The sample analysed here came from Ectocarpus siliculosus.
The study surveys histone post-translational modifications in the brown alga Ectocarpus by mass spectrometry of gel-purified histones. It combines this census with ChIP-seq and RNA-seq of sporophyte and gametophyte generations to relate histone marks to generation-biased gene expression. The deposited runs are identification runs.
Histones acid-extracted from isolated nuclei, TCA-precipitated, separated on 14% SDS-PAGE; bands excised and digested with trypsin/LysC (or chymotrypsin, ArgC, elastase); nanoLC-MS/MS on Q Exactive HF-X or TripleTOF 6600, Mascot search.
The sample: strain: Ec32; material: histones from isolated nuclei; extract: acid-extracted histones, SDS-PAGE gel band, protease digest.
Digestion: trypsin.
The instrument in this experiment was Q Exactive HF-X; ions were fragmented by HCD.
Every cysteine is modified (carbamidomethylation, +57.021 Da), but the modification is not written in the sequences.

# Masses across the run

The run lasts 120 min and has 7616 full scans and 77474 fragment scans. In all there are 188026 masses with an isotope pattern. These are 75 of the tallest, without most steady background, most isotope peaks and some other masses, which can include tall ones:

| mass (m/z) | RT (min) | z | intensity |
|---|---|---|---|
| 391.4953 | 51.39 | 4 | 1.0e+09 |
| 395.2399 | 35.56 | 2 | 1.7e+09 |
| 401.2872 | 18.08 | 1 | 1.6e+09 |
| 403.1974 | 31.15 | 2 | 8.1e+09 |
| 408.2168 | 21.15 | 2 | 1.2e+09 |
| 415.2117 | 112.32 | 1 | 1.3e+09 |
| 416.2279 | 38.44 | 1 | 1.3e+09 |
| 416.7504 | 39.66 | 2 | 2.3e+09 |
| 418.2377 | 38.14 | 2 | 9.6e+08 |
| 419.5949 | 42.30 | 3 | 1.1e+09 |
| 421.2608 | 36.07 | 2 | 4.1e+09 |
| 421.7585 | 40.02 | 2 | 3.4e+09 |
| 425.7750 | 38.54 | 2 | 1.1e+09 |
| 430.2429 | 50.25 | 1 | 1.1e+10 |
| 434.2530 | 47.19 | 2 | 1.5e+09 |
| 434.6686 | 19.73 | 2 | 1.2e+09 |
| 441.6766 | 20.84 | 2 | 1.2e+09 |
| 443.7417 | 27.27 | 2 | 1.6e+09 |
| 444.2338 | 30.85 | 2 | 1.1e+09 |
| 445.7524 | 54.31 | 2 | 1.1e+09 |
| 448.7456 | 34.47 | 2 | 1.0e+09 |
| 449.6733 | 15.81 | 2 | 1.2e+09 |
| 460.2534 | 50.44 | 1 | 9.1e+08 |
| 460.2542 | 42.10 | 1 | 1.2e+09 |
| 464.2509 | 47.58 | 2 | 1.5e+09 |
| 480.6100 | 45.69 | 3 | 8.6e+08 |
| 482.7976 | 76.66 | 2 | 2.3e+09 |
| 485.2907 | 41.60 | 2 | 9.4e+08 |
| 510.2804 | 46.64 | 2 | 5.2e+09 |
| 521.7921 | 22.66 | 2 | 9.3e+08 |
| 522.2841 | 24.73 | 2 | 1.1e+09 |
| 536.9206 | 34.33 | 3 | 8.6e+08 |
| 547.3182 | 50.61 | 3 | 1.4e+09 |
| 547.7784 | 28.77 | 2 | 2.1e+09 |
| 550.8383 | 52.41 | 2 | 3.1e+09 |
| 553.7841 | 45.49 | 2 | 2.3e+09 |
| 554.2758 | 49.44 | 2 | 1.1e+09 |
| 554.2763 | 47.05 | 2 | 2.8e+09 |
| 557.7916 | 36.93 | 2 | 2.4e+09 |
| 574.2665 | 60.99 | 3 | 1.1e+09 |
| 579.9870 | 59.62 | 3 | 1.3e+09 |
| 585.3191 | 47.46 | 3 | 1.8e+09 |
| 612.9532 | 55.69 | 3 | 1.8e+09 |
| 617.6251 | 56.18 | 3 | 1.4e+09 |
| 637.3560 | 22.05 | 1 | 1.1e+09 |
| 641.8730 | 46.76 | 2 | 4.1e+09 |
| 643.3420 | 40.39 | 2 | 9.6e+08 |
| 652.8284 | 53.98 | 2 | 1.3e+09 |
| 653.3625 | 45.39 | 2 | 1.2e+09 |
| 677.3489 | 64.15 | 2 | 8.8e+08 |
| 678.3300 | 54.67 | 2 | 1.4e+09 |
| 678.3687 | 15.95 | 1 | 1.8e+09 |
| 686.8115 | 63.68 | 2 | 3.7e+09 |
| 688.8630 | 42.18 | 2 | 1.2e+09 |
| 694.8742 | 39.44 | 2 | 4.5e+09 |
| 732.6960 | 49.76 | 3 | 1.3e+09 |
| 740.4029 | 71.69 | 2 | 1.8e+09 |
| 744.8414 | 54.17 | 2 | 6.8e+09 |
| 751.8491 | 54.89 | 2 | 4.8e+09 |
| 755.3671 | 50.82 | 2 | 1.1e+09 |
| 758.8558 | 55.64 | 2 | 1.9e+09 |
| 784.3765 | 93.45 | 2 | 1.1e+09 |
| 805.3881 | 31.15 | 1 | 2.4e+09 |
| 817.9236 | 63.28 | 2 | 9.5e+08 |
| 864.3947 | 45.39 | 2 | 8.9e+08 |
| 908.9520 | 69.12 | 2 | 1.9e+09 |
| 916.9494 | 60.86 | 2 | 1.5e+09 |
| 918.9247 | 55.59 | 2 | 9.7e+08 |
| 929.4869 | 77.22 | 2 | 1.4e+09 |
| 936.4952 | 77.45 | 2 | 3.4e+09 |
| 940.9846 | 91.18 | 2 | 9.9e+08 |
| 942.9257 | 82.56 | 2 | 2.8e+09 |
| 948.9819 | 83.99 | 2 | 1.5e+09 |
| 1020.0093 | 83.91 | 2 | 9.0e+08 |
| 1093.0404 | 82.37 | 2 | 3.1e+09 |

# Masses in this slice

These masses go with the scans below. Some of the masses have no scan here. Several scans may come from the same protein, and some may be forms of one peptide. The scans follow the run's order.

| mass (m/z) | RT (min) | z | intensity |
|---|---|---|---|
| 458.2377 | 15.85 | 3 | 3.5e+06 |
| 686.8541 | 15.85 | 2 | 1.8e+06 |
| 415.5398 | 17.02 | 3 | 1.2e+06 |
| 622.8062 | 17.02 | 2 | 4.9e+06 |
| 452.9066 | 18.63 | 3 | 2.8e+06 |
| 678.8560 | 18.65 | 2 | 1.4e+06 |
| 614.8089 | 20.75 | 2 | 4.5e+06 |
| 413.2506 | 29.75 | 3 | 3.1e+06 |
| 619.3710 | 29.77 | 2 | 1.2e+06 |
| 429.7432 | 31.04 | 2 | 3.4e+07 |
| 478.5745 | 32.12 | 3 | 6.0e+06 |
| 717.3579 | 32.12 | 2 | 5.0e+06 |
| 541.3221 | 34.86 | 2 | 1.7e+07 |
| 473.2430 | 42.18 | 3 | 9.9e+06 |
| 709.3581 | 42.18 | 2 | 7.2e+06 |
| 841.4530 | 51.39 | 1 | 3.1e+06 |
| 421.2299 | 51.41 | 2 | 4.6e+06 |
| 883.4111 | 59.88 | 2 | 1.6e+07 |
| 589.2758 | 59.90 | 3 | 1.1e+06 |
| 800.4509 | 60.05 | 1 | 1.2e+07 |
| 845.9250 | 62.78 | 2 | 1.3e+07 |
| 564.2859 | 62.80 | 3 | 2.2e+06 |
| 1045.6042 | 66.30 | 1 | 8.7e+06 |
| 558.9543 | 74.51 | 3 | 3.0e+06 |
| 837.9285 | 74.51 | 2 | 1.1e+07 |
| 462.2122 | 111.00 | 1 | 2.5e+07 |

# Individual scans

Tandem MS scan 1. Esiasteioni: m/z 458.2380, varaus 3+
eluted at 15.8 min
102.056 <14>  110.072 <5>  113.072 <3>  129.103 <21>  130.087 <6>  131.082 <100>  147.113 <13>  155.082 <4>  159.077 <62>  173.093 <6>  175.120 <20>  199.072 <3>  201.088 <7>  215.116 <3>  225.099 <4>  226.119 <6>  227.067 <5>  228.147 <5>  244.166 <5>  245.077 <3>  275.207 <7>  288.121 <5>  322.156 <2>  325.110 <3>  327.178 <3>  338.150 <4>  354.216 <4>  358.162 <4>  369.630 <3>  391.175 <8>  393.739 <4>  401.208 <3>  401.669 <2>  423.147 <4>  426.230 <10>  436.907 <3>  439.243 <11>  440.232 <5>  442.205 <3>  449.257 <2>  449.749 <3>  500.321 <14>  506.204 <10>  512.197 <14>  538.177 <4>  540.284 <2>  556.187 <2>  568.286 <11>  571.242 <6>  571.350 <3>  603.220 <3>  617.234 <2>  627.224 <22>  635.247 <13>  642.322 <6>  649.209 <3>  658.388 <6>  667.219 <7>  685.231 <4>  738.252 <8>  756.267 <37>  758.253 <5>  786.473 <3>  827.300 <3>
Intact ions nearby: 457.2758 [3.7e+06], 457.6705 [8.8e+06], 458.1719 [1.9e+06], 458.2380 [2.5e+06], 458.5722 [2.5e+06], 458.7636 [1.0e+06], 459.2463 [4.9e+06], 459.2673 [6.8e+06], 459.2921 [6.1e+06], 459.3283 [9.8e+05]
Candidates, best first: {"RAPNEM[Oxidation]SAPQKK": "highly likely, 90%"}
From: Proteasome subunit alpha type (Esi_0022_0053, D8LID9)
Marked peaks: 102.056 -> immonium E; 129.103 -> y1-18; 130.087 -> y1-17; 147.113 -> y1; 228.147 -> b2; 275.207 -> y2; 358.162 -> b6^2; 436.907 -> precursor-64^3; 439.243 -> b4; 500.321 -> y4; 568.286 -> b5; 571.350 -> y5; 658.388 -> y6

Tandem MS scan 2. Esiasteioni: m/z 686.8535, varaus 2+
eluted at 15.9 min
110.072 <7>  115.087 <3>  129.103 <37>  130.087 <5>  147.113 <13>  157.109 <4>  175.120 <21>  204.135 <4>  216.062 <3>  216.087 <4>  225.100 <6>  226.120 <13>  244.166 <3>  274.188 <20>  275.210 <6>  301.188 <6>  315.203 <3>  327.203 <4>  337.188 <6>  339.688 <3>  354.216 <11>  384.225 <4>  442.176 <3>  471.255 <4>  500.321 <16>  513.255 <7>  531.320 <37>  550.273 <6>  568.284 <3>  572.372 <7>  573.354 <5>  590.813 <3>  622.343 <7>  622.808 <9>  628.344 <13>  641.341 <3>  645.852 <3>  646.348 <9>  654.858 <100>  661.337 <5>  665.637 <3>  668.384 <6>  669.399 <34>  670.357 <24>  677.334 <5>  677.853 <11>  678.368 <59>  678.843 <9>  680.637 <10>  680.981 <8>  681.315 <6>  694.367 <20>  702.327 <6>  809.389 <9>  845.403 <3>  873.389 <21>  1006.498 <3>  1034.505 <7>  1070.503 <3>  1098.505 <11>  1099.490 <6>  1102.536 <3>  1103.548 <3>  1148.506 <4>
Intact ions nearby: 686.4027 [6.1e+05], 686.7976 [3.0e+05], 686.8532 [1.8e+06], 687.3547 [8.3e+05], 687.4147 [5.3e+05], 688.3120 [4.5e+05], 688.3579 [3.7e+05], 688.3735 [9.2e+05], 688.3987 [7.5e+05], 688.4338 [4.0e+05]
Same neutral mass as scan 1, at another charge and at about the same time. Shared peaks include scan 1's b5, y1, y2 and y4.
Candidates, best first: {"RAPNEM[Oxidation]SAPQKK": "highly likely, 90%"}
From: Proteasome subunit alpha type (Esi_0022_0053, D8LID9)
Marked peaks: 129.103 -> y1-18; 130.087 -> y1-17; 147.113 -> y1; 275.210 -> y2; 500.321 -> y4; 550.273 -> b5-18; 568.284 -> b5; 654.858 -> precursor-64^2; 677.853 -> precursor-18^2; 809.389 -> b8-64; 845.403 -> a8; 873.389 -> b8; 1034.505 -> b10-64; 1070.503 -> a10; 1098.505 -> b10

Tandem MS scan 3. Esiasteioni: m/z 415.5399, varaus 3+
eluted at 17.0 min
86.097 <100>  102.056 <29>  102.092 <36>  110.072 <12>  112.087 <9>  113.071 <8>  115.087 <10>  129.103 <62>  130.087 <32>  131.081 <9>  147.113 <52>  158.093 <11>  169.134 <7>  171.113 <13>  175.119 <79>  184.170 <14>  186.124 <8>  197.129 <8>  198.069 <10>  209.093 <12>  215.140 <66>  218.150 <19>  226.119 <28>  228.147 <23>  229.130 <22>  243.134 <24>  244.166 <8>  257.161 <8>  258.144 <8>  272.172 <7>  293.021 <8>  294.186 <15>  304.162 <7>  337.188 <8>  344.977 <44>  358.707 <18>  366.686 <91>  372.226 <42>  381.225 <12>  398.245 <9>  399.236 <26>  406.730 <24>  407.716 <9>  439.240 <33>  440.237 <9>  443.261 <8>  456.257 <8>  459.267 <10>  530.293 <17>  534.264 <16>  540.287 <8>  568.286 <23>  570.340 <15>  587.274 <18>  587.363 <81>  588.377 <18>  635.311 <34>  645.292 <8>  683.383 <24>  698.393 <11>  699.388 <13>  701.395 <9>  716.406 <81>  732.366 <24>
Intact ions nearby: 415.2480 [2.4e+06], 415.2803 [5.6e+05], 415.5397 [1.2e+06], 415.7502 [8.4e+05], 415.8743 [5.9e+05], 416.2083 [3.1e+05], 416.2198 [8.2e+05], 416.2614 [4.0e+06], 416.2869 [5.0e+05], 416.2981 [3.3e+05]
Compared with scan 1, the neutral mass is about 128.09 Da lighter. The peaks in common include scan 1's b2, b4, b5 and y1. Moved by the same mass: scan 1's y4 to 372.226 (y3 here), y5 to 443.261 (y4 here), y6 to 530.293 (y5 here).
Candidates, best first: {"RAPNEM[Oxidation]SAPQK": "almost certain, 99%"}
From: Proteasome subunit alpha type (Esi_0022_0053, D8LID9)
Marked peaks: 102.056 -> immonium E; 112.087 -> immonium R-17; 129.103 -> y1-18; 130.087 -> y1-17; 147.113 -> y1; 228.147 -> b2; 257.161 -> y2-18; 258.144 -> y2-17; 372.226 -> y3; 439.240 -> b4; 443.261 -> y4; 530.293 -> y5; 540.287 -> a5; 568.286 -> b5

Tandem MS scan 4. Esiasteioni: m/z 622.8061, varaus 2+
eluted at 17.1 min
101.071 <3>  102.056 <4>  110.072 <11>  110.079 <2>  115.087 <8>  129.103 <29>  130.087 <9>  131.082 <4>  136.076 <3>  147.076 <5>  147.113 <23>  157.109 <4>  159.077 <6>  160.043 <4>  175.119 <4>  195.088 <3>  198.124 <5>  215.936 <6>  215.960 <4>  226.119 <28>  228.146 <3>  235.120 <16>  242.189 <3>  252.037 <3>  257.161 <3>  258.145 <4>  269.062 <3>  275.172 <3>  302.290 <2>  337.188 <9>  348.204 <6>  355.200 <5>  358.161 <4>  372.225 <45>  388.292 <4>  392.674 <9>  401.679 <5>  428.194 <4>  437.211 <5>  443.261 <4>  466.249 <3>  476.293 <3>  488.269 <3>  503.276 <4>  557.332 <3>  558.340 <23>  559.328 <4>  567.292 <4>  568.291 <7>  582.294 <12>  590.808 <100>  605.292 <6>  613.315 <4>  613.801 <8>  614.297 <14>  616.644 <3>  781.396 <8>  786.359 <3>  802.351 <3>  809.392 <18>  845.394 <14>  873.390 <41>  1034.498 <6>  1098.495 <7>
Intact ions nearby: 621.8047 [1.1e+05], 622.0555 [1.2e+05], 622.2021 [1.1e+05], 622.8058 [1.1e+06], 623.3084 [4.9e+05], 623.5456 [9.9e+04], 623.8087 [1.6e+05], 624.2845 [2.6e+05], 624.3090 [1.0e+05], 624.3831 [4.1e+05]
The same neutral mass as scan 3, at another charge and at about the same time. Recurring here: scan 3's b2, b5, y1, y3 and y4.
Candidates, best first: {"RAPNEM[Oxidation]SAPQK": "almost certain, 99%"}
From: Proteasome subunit alpha type (Esi_0022_0053, D8LID9)
Marked peaks: 101.071 -> immonium Q; 102.056 -> immonium E; 129.103 -> y1-18; 130.087 -> y1-17; 147.113 -> y1; 228.146 -> b2; 257.161 -> y2-18; 258.145 -> y2-17; 275.172 -> y2; 355.200 -> y3-17; 358.161 -> b6^2; 372.225 -> y3; 392.674 -> b7-18^2; 401.679 -> b7^2; 428.194 -> b8-18^2; 443.261 -> y4; 568.291 -> b5; 590.808 -> precursor-64^2; 613.801 -> precursor-18^2; 614.297 -> precursor-17^2; 802.351 -> b7; 809.392 -> b8-64; 845.394 -> a8; 873.390 -> b8; 1034.498 -> b10-64; 1098.495 -> b10

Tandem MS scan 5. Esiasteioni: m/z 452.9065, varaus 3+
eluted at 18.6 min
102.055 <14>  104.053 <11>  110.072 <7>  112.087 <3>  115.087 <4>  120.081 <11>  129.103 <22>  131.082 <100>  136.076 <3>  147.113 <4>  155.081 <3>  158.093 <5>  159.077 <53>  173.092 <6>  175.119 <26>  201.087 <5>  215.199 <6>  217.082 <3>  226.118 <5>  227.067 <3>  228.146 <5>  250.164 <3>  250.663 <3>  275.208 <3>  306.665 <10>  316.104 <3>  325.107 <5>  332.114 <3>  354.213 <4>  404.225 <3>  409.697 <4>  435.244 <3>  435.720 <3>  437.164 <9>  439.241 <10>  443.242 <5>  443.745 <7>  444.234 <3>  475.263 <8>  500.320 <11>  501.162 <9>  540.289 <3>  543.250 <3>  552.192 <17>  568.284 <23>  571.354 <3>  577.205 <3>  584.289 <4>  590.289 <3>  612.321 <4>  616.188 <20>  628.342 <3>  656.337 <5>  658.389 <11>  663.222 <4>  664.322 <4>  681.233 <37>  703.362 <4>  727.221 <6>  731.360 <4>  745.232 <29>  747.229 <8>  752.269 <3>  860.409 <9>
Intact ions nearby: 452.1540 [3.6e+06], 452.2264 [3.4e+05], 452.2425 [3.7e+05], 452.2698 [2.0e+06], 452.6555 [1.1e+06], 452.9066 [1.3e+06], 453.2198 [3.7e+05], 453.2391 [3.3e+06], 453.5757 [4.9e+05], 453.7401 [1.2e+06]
Against scan 1, the neutral mass is about 15.99 Da lighter. Recurring here: that scan's b2, b4, b5, y1, y2, y4, y5 and y6.
Candidates, best first: {"RAPNEMSAPQKK": "highly likely, 90%"}
From: Proteasome subunit alpha type (Esi_0022_0053, D8LID9)
Marked peaks: 102.055 -> immonium E; 104.053 -> immonium M; 112.087 -> immonium R-17; 129.103 -> y1-18; 147.113 -> y1; 228.146 -> b2; 250.663 -> y4^2; 275.208 -> y2; 439.241 -> b4; 500.320 -> y4; 540.289 -> a5; 568.284 -> b5; 571.354 -> y5; 658.389 -> y6

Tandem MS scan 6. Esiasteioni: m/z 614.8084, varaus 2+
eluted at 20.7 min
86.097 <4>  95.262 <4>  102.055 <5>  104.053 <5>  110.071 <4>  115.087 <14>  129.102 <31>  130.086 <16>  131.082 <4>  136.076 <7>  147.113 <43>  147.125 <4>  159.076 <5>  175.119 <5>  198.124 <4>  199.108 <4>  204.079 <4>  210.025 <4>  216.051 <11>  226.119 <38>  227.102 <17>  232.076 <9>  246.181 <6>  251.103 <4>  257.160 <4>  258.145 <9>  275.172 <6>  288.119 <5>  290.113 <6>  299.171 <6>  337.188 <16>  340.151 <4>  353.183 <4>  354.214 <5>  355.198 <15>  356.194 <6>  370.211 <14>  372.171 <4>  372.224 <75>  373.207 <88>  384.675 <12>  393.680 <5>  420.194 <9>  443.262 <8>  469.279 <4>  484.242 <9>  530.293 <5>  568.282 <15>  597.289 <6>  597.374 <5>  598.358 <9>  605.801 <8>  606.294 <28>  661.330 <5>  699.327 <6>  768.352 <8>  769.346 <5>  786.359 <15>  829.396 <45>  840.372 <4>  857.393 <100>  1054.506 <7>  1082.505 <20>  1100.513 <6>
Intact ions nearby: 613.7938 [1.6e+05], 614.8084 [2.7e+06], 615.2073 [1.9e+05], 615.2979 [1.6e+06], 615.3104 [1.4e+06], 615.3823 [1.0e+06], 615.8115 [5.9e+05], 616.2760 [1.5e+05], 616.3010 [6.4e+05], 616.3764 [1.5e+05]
Relative to scan 4, the neutral mass is about 16.00 Da lighter. Shared peaks include scan 4's b5, y1, y2, y3 and y4. Shifted by that mass, divided by the ion's charge: that scan's b7 to 786.359, b7^2 to 393.680, b8 to 857.393, b10 to 1082.505.
Candidates, best first: {"RAPNEMSAPQK": "almost certain, 99%"}
From: Proteasome subunit alpha type (Esi_0022_0053, D8LID9)
Marked peaks: 102.055 -> immonium E; 104.053 -> immonium M; 129.102 -> y1-18; 130.086 -> y1-17; 131.082 -> int(SA-28); 147.113 -> y1; 159.076 -> int(SA); 198.124 -> int(PQ-28); 226.119 -> int(PQ); 257.160 -> y2-18; 258.145 -> y2-17; 275.172 -> y2; 354.214 -> y3-18; 355.198 -> y3-17; 372.224 -> y3; 384.675 -> b7-18^2; 393.680 -> b7^2; 420.194 -> b8-18^2; 443.262 -> y4; 530.293 -> y5; 568.282 -> b5; 605.801 -> precursor-18^2; 606.294 -> precursor-17^2; 661.330 -> y6; 699.327 -> b6; 768.352 -> b7-18; 786.359 -> b7; 829.396 -> a8; 840.372 -> b8-17; 857.393 -> b8; 1054.506 -> y10-18; 1082.505 -> b10

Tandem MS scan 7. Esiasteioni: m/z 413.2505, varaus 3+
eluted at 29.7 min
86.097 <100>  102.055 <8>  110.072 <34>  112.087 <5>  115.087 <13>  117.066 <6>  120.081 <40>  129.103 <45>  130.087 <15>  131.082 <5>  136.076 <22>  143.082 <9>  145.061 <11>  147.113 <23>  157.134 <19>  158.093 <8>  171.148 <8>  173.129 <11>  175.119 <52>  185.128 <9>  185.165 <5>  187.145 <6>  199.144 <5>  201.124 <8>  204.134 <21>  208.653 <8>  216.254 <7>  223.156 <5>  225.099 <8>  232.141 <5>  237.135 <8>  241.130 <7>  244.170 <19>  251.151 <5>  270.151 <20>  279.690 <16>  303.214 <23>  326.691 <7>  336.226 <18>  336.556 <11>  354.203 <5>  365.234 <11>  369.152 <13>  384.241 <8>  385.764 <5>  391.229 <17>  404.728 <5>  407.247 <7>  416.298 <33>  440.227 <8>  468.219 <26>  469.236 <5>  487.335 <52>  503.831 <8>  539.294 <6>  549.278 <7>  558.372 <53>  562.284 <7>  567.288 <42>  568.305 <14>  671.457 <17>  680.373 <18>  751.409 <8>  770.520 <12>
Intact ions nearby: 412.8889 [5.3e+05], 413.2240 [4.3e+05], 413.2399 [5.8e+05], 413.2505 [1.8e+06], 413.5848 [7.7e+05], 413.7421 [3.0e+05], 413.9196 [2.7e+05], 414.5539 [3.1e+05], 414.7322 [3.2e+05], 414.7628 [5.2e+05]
Candidates, best first: {"SGSHVVLAALKR": "almost certain, 99%"}
From: Proteasome subunit alpha type (Esi_0022_0053, D8LID9)
Marked peaks: 86.097 -> immonium L/I; 110.072 -> immonium H; 112.087 -> immonium R-17; 115.087 -> int(AA-28); 117.066 -> a2; 143.082 -> int(AA); 145.061 -> b2; 157.134 -> int(LA-28); 158.093 -> y1-17; 171.148 -> int(VV-28); 175.119 -> y1; 185.128 -> int(LA); 199.144 -> int(VV); 208.653 -> y3^2; 225.099 -> int(SH); 237.135 -> int(HV); 244.170 -> y4^2; 279.690 -> y5^2; 303.214 -> y2; 365.234 -> y10^3; 369.152 -> b4; 384.241 -> y11^3; 385.764 -> y7^2; 407.247 -> precursor-18^3; 416.298 -> y3; 440.227 -> a5; 468.219 -> b5; 487.335 -> y4; 503.831 -> y9^2; 539.294 -> a6; 549.278 -> b6-18; 558.372 -> y5; 567.288 -> b6; 671.457 -> y6; 680.373 -> b7; 751.409 -> b8; 770.520 -> y7

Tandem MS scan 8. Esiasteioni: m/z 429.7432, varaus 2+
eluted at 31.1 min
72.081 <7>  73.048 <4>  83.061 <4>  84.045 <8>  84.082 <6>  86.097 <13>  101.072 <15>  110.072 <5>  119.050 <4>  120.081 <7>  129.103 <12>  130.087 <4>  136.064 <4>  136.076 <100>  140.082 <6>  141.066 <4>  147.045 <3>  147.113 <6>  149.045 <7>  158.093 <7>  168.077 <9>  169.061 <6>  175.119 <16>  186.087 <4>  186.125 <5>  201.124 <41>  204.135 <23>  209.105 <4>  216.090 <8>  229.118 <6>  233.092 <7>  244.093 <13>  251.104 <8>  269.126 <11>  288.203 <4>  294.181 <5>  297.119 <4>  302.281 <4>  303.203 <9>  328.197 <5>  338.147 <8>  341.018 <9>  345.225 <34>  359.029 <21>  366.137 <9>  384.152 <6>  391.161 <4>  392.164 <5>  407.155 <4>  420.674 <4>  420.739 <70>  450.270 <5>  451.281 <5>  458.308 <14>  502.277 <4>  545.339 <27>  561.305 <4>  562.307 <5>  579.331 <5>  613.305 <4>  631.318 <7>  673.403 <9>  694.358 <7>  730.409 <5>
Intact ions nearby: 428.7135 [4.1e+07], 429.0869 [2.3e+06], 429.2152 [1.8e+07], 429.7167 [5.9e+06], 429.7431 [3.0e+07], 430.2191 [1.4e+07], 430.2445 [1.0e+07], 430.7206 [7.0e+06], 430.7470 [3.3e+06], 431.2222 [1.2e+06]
Candidates, best first: {"QGGASLGLR": "almost certain, 99%"}
From: Proteasome subunit alpha type (Esi_0022_0053, D8LID9)
Marked peaks: 84.045 -> immonium Q-17; 86.097 -> immonium L/I; 101.072 -> a1; 158.093 -> a2; 168.077 -> b2-18; 169.061 -> b2-17; 175.119 -> y1; 186.087 -> b2; 288.203 -> y2; 297.119 -> b4-17; 328.197 -> y3-17; 345.225 -> y3; 384.152 -> b5-17; 420.739 -> precursor-18^2; 458.308 -> y4; 545.339 -> y5; 673.403 -> y7

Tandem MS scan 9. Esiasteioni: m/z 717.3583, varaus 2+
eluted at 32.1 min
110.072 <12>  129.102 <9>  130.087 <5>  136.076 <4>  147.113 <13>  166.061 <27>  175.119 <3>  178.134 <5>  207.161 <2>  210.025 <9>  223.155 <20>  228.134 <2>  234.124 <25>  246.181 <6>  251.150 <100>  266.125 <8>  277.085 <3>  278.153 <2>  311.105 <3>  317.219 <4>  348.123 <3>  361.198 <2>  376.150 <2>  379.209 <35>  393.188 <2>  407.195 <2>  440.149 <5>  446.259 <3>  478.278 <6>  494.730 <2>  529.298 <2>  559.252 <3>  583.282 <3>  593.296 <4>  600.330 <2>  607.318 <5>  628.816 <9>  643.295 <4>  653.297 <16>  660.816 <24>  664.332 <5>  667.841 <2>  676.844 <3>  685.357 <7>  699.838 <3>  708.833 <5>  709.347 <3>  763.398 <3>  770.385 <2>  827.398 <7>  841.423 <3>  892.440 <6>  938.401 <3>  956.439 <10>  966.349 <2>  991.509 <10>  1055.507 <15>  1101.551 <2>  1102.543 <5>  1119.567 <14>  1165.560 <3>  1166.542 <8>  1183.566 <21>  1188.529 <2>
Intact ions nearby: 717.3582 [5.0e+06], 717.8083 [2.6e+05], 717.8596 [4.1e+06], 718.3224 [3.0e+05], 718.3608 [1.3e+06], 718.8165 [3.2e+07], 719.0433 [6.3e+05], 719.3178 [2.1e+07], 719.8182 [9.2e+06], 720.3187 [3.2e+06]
Candidates, best first: {"LHQVEYAM[Oxidation]EAVK": "almost certain, 99%"}
From: Proteasome subunit alpha type (Esi_0022_0053, D8LID9)
Marked peaks: 110.072 -> immonium H; 129.102 -> y1-18; 130.087 -> y1-17; 136.076 -> immonium Y; 147.113 -> y1; 223.155 -> a2; 228.134 -> int(QV); 246.181 -> y2; 251.150 -> b2; 266.125 -> int(HQ); 277.085 -> int(M[Oxidation]E); 317.219 -> y3; 348.123 -> int(AM[Oxidation]E); 361.198 -> b3-18; 379.209 -> b3; 446.259 -> y4; 478.278 -> b4; 494.730 -> b8^2; 529.298 -> y5-64; 559.252 -> b9^2; 583.282 -> y10-18^2; 593.296 -> y5; 607.318 -> b5; 628.816 -> y11-64^2; 660.816 -> y11^2; 664.332 -> y6; 685.357 -> precursor-64^2; 763.398 -> y7-64; 770.385 -> b6; 827.398 -> y7; 841.423 -> b7; 892.440 -> y8-64; 956.439 -> y8; 991.509 -> y9-64; 1055.507 -> y9; 1119.567 -> y10-64; 1165.560 -> y10-18; 1166.542 -> y10-17; 1183.566 -> y10; 1188.529 -> b10

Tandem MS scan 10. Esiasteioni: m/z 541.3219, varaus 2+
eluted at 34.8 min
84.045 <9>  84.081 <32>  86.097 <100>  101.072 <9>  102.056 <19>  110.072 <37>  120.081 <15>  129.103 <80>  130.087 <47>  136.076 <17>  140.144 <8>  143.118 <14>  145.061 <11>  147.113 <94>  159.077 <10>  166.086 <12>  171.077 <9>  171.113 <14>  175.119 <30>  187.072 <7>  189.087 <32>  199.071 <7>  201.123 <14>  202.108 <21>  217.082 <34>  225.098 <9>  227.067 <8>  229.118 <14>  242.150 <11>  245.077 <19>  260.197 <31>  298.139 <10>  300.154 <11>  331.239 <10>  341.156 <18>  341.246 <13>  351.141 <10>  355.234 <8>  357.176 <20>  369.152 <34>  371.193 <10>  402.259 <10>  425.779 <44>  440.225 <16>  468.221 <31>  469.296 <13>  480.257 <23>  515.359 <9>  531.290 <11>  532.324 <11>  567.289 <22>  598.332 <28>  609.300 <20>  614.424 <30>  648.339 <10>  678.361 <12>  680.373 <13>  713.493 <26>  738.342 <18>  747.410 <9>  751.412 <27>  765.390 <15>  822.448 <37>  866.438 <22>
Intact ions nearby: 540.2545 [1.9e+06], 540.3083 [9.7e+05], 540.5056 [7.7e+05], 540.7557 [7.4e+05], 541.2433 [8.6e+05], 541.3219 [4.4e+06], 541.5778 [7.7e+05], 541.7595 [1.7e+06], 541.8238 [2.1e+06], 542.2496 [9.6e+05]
Relative to scan 7, the neutral mass is about 156.10 Da lighter. Shared peaks include scan 7's b2, b4, b5, b6, b7 and b8. Moved by the same mass, divided by the ion's charge: that scan's y2 to 147.113 (y1 here), y3 to 260.197 (y2 here), y6 to 515.359 (y5 here), y7 to 614.424 (y6 here), y9^2 to 425.779 (y8^2 here).
Candidates, best first: {"SGSHVVLAALK": "almost certain, 99%"}
From: Proteasome subunit alpha type (Esi_0022_0053, D8LID9)
Marked peaks: 84.081 -> immonium K-17; 86.097 -> immonium L/I; 110.072 -> immonium H; 129.103 -> y1-18; 130.087 -> y1-17; 145.061 -> b2; 147.113 -> y1; 225.098 -> int(SH); 260.197 -> y2; 341.156 -> a4; 351.141 -> b4-18; 355.234 -> int(VLAA); 369.152 -> b4; 425.779 -> y8^2; 440.225 -> a5; 468.221 -> b5; 469.296 -> y9^2; 515.359 -> y5; 567.289 -> b6; 614.424 -> y6; 680.373 -> b7; 713.493 -> y7; 751.412 -> b8; 822.448 -> b9
Another precursor seems to contribute: SETSFEAGVR, charge 2, m/z 541.76; its peaks: 175.119 -> y1; 217.082 -> b2; 531.290 -> y5; 678.361 -> y6; 765.390 -> y7; 866.438 -> y8

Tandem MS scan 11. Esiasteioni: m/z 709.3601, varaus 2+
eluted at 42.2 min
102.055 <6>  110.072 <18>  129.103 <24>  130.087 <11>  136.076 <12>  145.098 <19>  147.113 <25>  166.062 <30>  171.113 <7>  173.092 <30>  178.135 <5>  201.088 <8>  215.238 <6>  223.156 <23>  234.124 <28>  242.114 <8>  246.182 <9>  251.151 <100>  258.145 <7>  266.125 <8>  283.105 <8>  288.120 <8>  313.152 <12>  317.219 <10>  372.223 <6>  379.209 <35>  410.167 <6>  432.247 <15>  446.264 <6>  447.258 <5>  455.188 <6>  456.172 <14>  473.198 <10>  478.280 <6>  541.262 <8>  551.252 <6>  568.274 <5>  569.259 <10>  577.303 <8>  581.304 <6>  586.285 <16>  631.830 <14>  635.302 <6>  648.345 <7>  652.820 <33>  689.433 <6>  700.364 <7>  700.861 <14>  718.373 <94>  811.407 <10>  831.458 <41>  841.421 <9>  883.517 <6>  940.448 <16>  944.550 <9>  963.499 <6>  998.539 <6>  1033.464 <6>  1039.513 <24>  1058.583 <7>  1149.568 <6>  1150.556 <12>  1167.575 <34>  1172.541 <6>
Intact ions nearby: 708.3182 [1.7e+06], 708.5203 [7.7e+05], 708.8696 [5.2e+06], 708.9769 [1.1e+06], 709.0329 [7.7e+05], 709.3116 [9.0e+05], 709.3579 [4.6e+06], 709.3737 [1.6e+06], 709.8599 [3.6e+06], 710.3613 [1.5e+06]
Relative to scan 9, the neutral mass is about 16.00 Da lighter. Recurring here: scan 9's b2, b3, b4, b7, y1, y2, y3 and y4. Moved by the same mass, divided by the ion's charge: that scan's b9^2 to 551.252, b10 to 1172.541, y5 to 577.303, y6 to 648.345, y7 to 811.407.
Candidates, best first: {"LHQVEYAMEAVK": "almost certain, 99%"}
From: Proteasome subunit alpha type (Esi_0022_0053, D8LID9)
Marked peaks: 102.055 -> immonium E; 110.072 -> immonium H; 129.103 -> y1-18; 130.087 -> y1-17; 136.076 -> immonium Y; 147.113 -> y1; 171.113 -> int(AV); 173.092 -> int(EA-28); 201.088 -> int(EA); 223.156 -> a2; 246.182 -> y2; 251.151 -> b2; 266.125 -> int(HQ); 317.219 -> y3; 379.209 -> b3; 446.264 -> y4; 478.280 -> b4; 551.252 -> b9^2; 577.303 -> y5; 648.345 -> y6; 652.820 -> y11^2; 700.364 -> precursor-18^2; 811.407 -> y7; 841.421 -> b7; 940.448 -> y8; 1039.513 -> y9; 1149.568 -> y10-18; 1150.556 -> y10-17; 1167.575 -> y10; 1172.541 -> b10

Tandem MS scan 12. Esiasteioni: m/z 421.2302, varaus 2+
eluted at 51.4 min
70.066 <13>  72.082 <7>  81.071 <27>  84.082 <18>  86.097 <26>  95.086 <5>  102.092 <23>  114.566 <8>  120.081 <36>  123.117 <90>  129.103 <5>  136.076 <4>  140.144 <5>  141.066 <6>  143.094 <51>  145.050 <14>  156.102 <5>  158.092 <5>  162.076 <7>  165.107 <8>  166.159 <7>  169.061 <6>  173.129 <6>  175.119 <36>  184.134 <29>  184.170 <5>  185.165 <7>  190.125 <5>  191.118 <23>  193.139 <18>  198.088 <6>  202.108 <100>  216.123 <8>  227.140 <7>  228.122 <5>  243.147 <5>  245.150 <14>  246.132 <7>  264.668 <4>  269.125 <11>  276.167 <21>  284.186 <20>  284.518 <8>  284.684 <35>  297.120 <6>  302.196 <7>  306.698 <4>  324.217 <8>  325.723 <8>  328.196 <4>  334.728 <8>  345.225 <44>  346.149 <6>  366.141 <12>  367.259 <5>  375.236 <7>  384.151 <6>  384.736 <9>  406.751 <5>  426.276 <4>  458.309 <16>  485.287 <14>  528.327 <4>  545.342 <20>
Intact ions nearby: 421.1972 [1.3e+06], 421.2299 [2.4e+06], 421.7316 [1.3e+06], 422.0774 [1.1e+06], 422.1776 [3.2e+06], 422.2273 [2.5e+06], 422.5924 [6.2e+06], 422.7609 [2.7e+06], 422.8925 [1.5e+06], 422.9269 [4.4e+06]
Compared with scan 8, the neutral mass is about 17.03 Da lighter. The peaks in common include scan 8's y1, y3, y4 and y5. Shifted by that mass: that scan's b2 to 169.061.
Candidates, best first: {"[Gln->pyro-Glu]-QGGASLGLR": "almost certain, 99%"}
From: Proteasome subunit alpha type (Esi_0022_0053, D8LID9)
Marked peaks: 86.097 -> immonium L/I; 141.066 -> a2; 158.092 -> y1-17; 169.061 -> b2; 175.119 -> y1; 198.088 -> a3; 269.125 -> a4; 297.120 -> b4; 328.196 -> y3-17; 345.225 -> y3; 366.141 -> b5-18; 384.151 -> b5; 458.309 -> y4; 545.342 -> y5

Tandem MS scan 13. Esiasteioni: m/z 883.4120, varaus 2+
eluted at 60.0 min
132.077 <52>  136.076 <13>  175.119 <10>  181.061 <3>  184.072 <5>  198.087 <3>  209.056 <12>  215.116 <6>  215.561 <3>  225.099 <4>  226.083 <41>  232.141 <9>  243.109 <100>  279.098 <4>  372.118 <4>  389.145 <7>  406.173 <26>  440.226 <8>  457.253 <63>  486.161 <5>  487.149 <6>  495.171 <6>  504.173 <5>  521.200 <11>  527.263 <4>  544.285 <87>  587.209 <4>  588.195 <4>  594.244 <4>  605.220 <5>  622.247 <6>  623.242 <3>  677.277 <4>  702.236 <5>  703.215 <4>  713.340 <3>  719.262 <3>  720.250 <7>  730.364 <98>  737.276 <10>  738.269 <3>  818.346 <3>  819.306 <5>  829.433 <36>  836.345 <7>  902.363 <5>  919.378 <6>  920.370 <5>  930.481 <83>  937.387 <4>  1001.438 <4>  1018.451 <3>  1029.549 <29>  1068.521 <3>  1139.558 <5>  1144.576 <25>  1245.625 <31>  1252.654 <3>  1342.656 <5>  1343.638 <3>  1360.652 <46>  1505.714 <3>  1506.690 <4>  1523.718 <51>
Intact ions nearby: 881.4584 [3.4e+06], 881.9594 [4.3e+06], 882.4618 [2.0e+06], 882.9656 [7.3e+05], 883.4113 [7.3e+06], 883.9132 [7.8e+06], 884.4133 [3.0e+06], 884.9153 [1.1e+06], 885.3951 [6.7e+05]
Candidates, best first: {"NQYDTDVTVWSPQGR": "almost certain, 99%"}
From: Proteasome subunit alpha type (Esi_0022_0053, D8LID9)
Marked peaks: 136.076 -> immonium Y; 175.119 -> y1; 215.116 -> a2; 225.099 -> b2-18; 226.083 -> b2-17; 232.141 -> y2; 243.109 -> b2; 279.098 -> int(YD); 389.145 -> b3-17; 406.173 -> b3; 440.226 -> y4-17; 457.253 -> y4; 495.171 -> int(YDTD); 504.173 -> b4-17; 521.200 -> b4; 527.263 -> y5-17; 544.285 -> y5; 605.220 -> b5-17; 622.247 -> b5; 713.340 -> y6-17; 719.262 -> b6-18; 720.250 -> b6-17; 730.364 -> y6; 737.276 -> b6; 829.433 -> y7; 836.345 -> b7; 919.378 -> b8-18; 920.370 -> b8-17; 930.481 -> y8; 937.387 -> b8; 1018.451 -> b9-18; 1029.549 -> y9; 1144.576 -> y10; 1245.625 -> y11; 1360.652 -> y12; 1505.714 -> y13-18; 1506.690 -> y13-17; 1523.718 -> y13

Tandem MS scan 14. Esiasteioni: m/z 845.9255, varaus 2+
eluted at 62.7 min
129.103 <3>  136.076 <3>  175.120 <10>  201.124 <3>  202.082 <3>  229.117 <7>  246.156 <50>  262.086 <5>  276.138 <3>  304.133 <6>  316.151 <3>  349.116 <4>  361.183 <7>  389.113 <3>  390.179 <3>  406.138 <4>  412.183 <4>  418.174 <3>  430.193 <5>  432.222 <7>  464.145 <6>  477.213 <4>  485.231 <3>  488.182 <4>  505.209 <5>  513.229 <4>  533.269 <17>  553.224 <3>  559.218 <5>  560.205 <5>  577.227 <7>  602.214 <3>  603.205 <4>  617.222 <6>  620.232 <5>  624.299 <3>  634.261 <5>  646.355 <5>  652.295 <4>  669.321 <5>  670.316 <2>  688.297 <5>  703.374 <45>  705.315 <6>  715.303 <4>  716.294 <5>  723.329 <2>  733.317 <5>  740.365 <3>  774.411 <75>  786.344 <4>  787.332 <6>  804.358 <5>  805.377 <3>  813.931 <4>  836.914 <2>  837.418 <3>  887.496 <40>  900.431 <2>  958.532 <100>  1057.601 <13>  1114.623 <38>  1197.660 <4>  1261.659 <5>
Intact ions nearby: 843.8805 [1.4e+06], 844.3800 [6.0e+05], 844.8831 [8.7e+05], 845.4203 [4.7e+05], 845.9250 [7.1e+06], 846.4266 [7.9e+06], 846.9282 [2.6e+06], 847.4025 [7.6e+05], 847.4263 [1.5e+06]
Candidates, best first: {"LDSNM[Oxidation]GVAIAGLTADAR": "almost certain, 99%"}
From: Proteasome subunit alpha type (Esi_0022_0053, D8LID9)
Marked peaks: 175.120 -> y1; 201.124 -> a2; 202.082 -> int(SN); 229.117 -> b2; 246.156 -> y2; 262.086 -> int(NM[Oxidation]); 304.133 -> int(M[Oxidation]GV); 316.151 -> b3; 349.116 -> int(SNM[Oxidation]); 361.183 -> y3; 406.138 -> int(SNM[Oxidation]G); 412.183 -> b4-18; 418.174 -> int(NM[Oxidation]GV); 430.193 -> b4; 432.222 -> y4; 464.145 -> int(DSNM[Oxidation]); 513.229 -> b5-64; 533.269 -> y5; 559.218 -> b5-18; 560.205 -> b5-17; 577.227 -> b5; 617.222 -> b6-17; 646.355 -> y6; 669.321 -> b7-64; 703.374 -> y7; 715.303 -> b7-18; 716.294 -> b7-17; 733.317 -> b7; 774.411 -> y8; 786.344 -> b8-18; 787.332 -> b8-17; 804.358 -> b8; 813.931 -> precursor-64^2; 836.914 -> precursor-18^2; 837.418 -> precursor-17^2; 887.496 -> y9; 958.532 -> y10; 1057.601 -> y11; 1114.623 -> y12; 1197.660 -> y13-64; 1261.659 -> y13

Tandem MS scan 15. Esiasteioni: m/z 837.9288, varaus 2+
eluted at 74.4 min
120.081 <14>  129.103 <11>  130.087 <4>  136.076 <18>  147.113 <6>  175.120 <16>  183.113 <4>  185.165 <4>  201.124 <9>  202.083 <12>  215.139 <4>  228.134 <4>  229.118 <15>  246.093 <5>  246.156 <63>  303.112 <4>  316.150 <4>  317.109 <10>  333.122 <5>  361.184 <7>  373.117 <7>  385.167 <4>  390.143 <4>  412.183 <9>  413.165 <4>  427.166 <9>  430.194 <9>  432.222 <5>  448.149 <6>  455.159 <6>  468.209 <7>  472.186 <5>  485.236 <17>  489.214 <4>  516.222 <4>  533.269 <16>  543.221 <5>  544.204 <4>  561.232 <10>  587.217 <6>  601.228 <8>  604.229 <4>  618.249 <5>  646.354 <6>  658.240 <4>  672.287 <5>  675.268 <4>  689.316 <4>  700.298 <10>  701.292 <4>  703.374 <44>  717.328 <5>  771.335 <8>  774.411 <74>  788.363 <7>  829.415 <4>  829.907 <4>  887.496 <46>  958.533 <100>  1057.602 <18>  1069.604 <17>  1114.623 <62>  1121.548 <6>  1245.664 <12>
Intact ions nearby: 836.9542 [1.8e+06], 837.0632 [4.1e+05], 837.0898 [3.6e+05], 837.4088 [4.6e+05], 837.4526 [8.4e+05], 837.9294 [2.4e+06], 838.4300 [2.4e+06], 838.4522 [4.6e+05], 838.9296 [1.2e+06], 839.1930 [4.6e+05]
Compared with scan 14, this peptide measures about 15.99 Da lighter. Recurring here: scan 14's y5, y6, y7, y8, y9, y10, y11 and y12. Shifted by that mass: that scan's b5 to 561.232, b7 to 717.328, b8 to 788.363, y13 to 1245.664.
Candidates, best first: {"LDSNMGVAIAGLTADAR": "almost certain, 99%"}
From: Proteasome subunit alpha type (Esi_0022_0053, D8LID9)
Marked peaks: 175.120 -> y1; 201.124 -> a2; 202.083 -> int(SN); 215.139 -> int(LT); 228.134 -> int(GVA); 229.118 -> b2; 246.093 -> int(NM); 246.156 -> y2; 303.112 -> int(NMG); 316.150 -> b3; 317.109 -> int(DSN); 333.122 -> int(SNM); 361.184 -> y3; 390.143 -> int(SNMG); 412.183 -> b4-18; 413.165 -> b4-17; 430.194 -> b4; 432.222 -> y4; 448.149 -> int(DSNM); 533.269 -> y5; 543.221 -> b5-18; 544.204 -> b5-17; 561.232 -> b5; 601.228 -> b6-17; 646.354 -> y6; 700.298 -> b7-17; 703.374 -> y7; 717.328 -> b7; 771.335 -> b8-17; 774.411 -> y8; 788.363 -> b8; 829.415 -> precursor-17^2; 887.496 -> y9; 958.533 -> y10; 1057.602 -> y11; 1114.623 -> y12; 1245.664 -> y13

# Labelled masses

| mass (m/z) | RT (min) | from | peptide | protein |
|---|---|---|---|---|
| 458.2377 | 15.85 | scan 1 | RAPNEM[Oxidation]SAPQKK | Proteasome subunit alpha type (D8LID9) |
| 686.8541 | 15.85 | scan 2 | RAPNEM[Oxidation]SAPQKK | Proteasome subunit alpha type (D8LID9) |
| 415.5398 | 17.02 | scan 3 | RAPNEM[Oxidation]SAPQK | Proteasome subunit alpha type (D8LID9) |
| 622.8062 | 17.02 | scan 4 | RAPNEM[Oxidation]SAPQK | Proteasome subunit alpha type (D8LID9) |
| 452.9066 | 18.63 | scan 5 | RAPNEMSAPQKK | Proteasome subunit alpha type (D8LID9) |
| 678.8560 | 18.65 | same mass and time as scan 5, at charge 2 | RAPNEMSAPQKK | Proteasome subunit alpha type (D8LID9) |
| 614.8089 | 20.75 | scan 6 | RAPNEMSAPQK | Proteasome subunit alpha type (D8LID9) |
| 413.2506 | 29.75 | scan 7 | SGSHVVLAALKR | Proteasome subunit alpha type (D8LID9) |
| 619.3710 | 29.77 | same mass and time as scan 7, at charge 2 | SGSHVVLAALKR | Proteasome subunit alpha type (D8LID9) |
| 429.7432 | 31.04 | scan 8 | QGGASLGLR | Proteasome subunit alpha type (D8LID9) |
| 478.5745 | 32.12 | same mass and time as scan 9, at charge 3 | LHQVEYAM[Oxidation]EAVK | Proteasome subunit alpha type (D8LID9) |
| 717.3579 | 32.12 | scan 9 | LHQVEYAM[Oxidation]EAVK | Proteasome subunit alpha type (D8LID9) |
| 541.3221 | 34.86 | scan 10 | SGSHVVLAALK | Proteasome subunit alpha type (D8LID9) |
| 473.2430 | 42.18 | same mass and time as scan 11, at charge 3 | LHQVEYAMEAVK | Proteasome subunit alpha type (D8LID9) |
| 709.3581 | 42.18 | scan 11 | LHQVEYAMEAVK | Proteasome subunit alpha type (D8LID9) |
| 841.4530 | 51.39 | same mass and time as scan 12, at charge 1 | [Gln->pyro-Glu]-QGGASLGLR | Proteasome subunit alpha type (D8LID9) |
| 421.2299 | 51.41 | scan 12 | [Gln->pyro-Glu]-QGGASLGLR | Proteasome subunit alpha type (D8LID9) |
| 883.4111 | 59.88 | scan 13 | NQYDTDVTVWSPQGR | Proteasome subunit alpha type (D8LID9) |
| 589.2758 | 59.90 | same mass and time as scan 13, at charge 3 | NQYDTDVTVWSPQGR | Proteasome subunit alpha type (D8LID9) |
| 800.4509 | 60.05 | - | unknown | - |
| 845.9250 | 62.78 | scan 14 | LDSNM[Oxidation]GVAIAGLTADAR | Proteasome subunit alpha type (D8LID9) |
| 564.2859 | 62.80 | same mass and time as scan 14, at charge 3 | LDSNM[Oxidation]GVAIAGLTADAR | Proteasome subunit alpha type (D8LID9) |
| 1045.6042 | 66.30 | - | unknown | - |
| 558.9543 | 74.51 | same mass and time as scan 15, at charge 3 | LDSNMGVAIAGLTADAR | Proteasome subunit alpha type (D8LID9) |
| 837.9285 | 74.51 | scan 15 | LDSNMGVAIAGLTADAR | Proteasome subunit alpha type (D8LID9) |
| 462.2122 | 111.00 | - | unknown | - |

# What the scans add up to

- Scans 1, 2, 3, 4, 5, 6, 7, 8, 9, 10, 11, 12, 13, 14 and 15: 8 peptides of Proteasome subunit alpha type (Esi_0022_0053, D8LID9). These scans cover residues 4-62 and 66-82 of its 263 residues.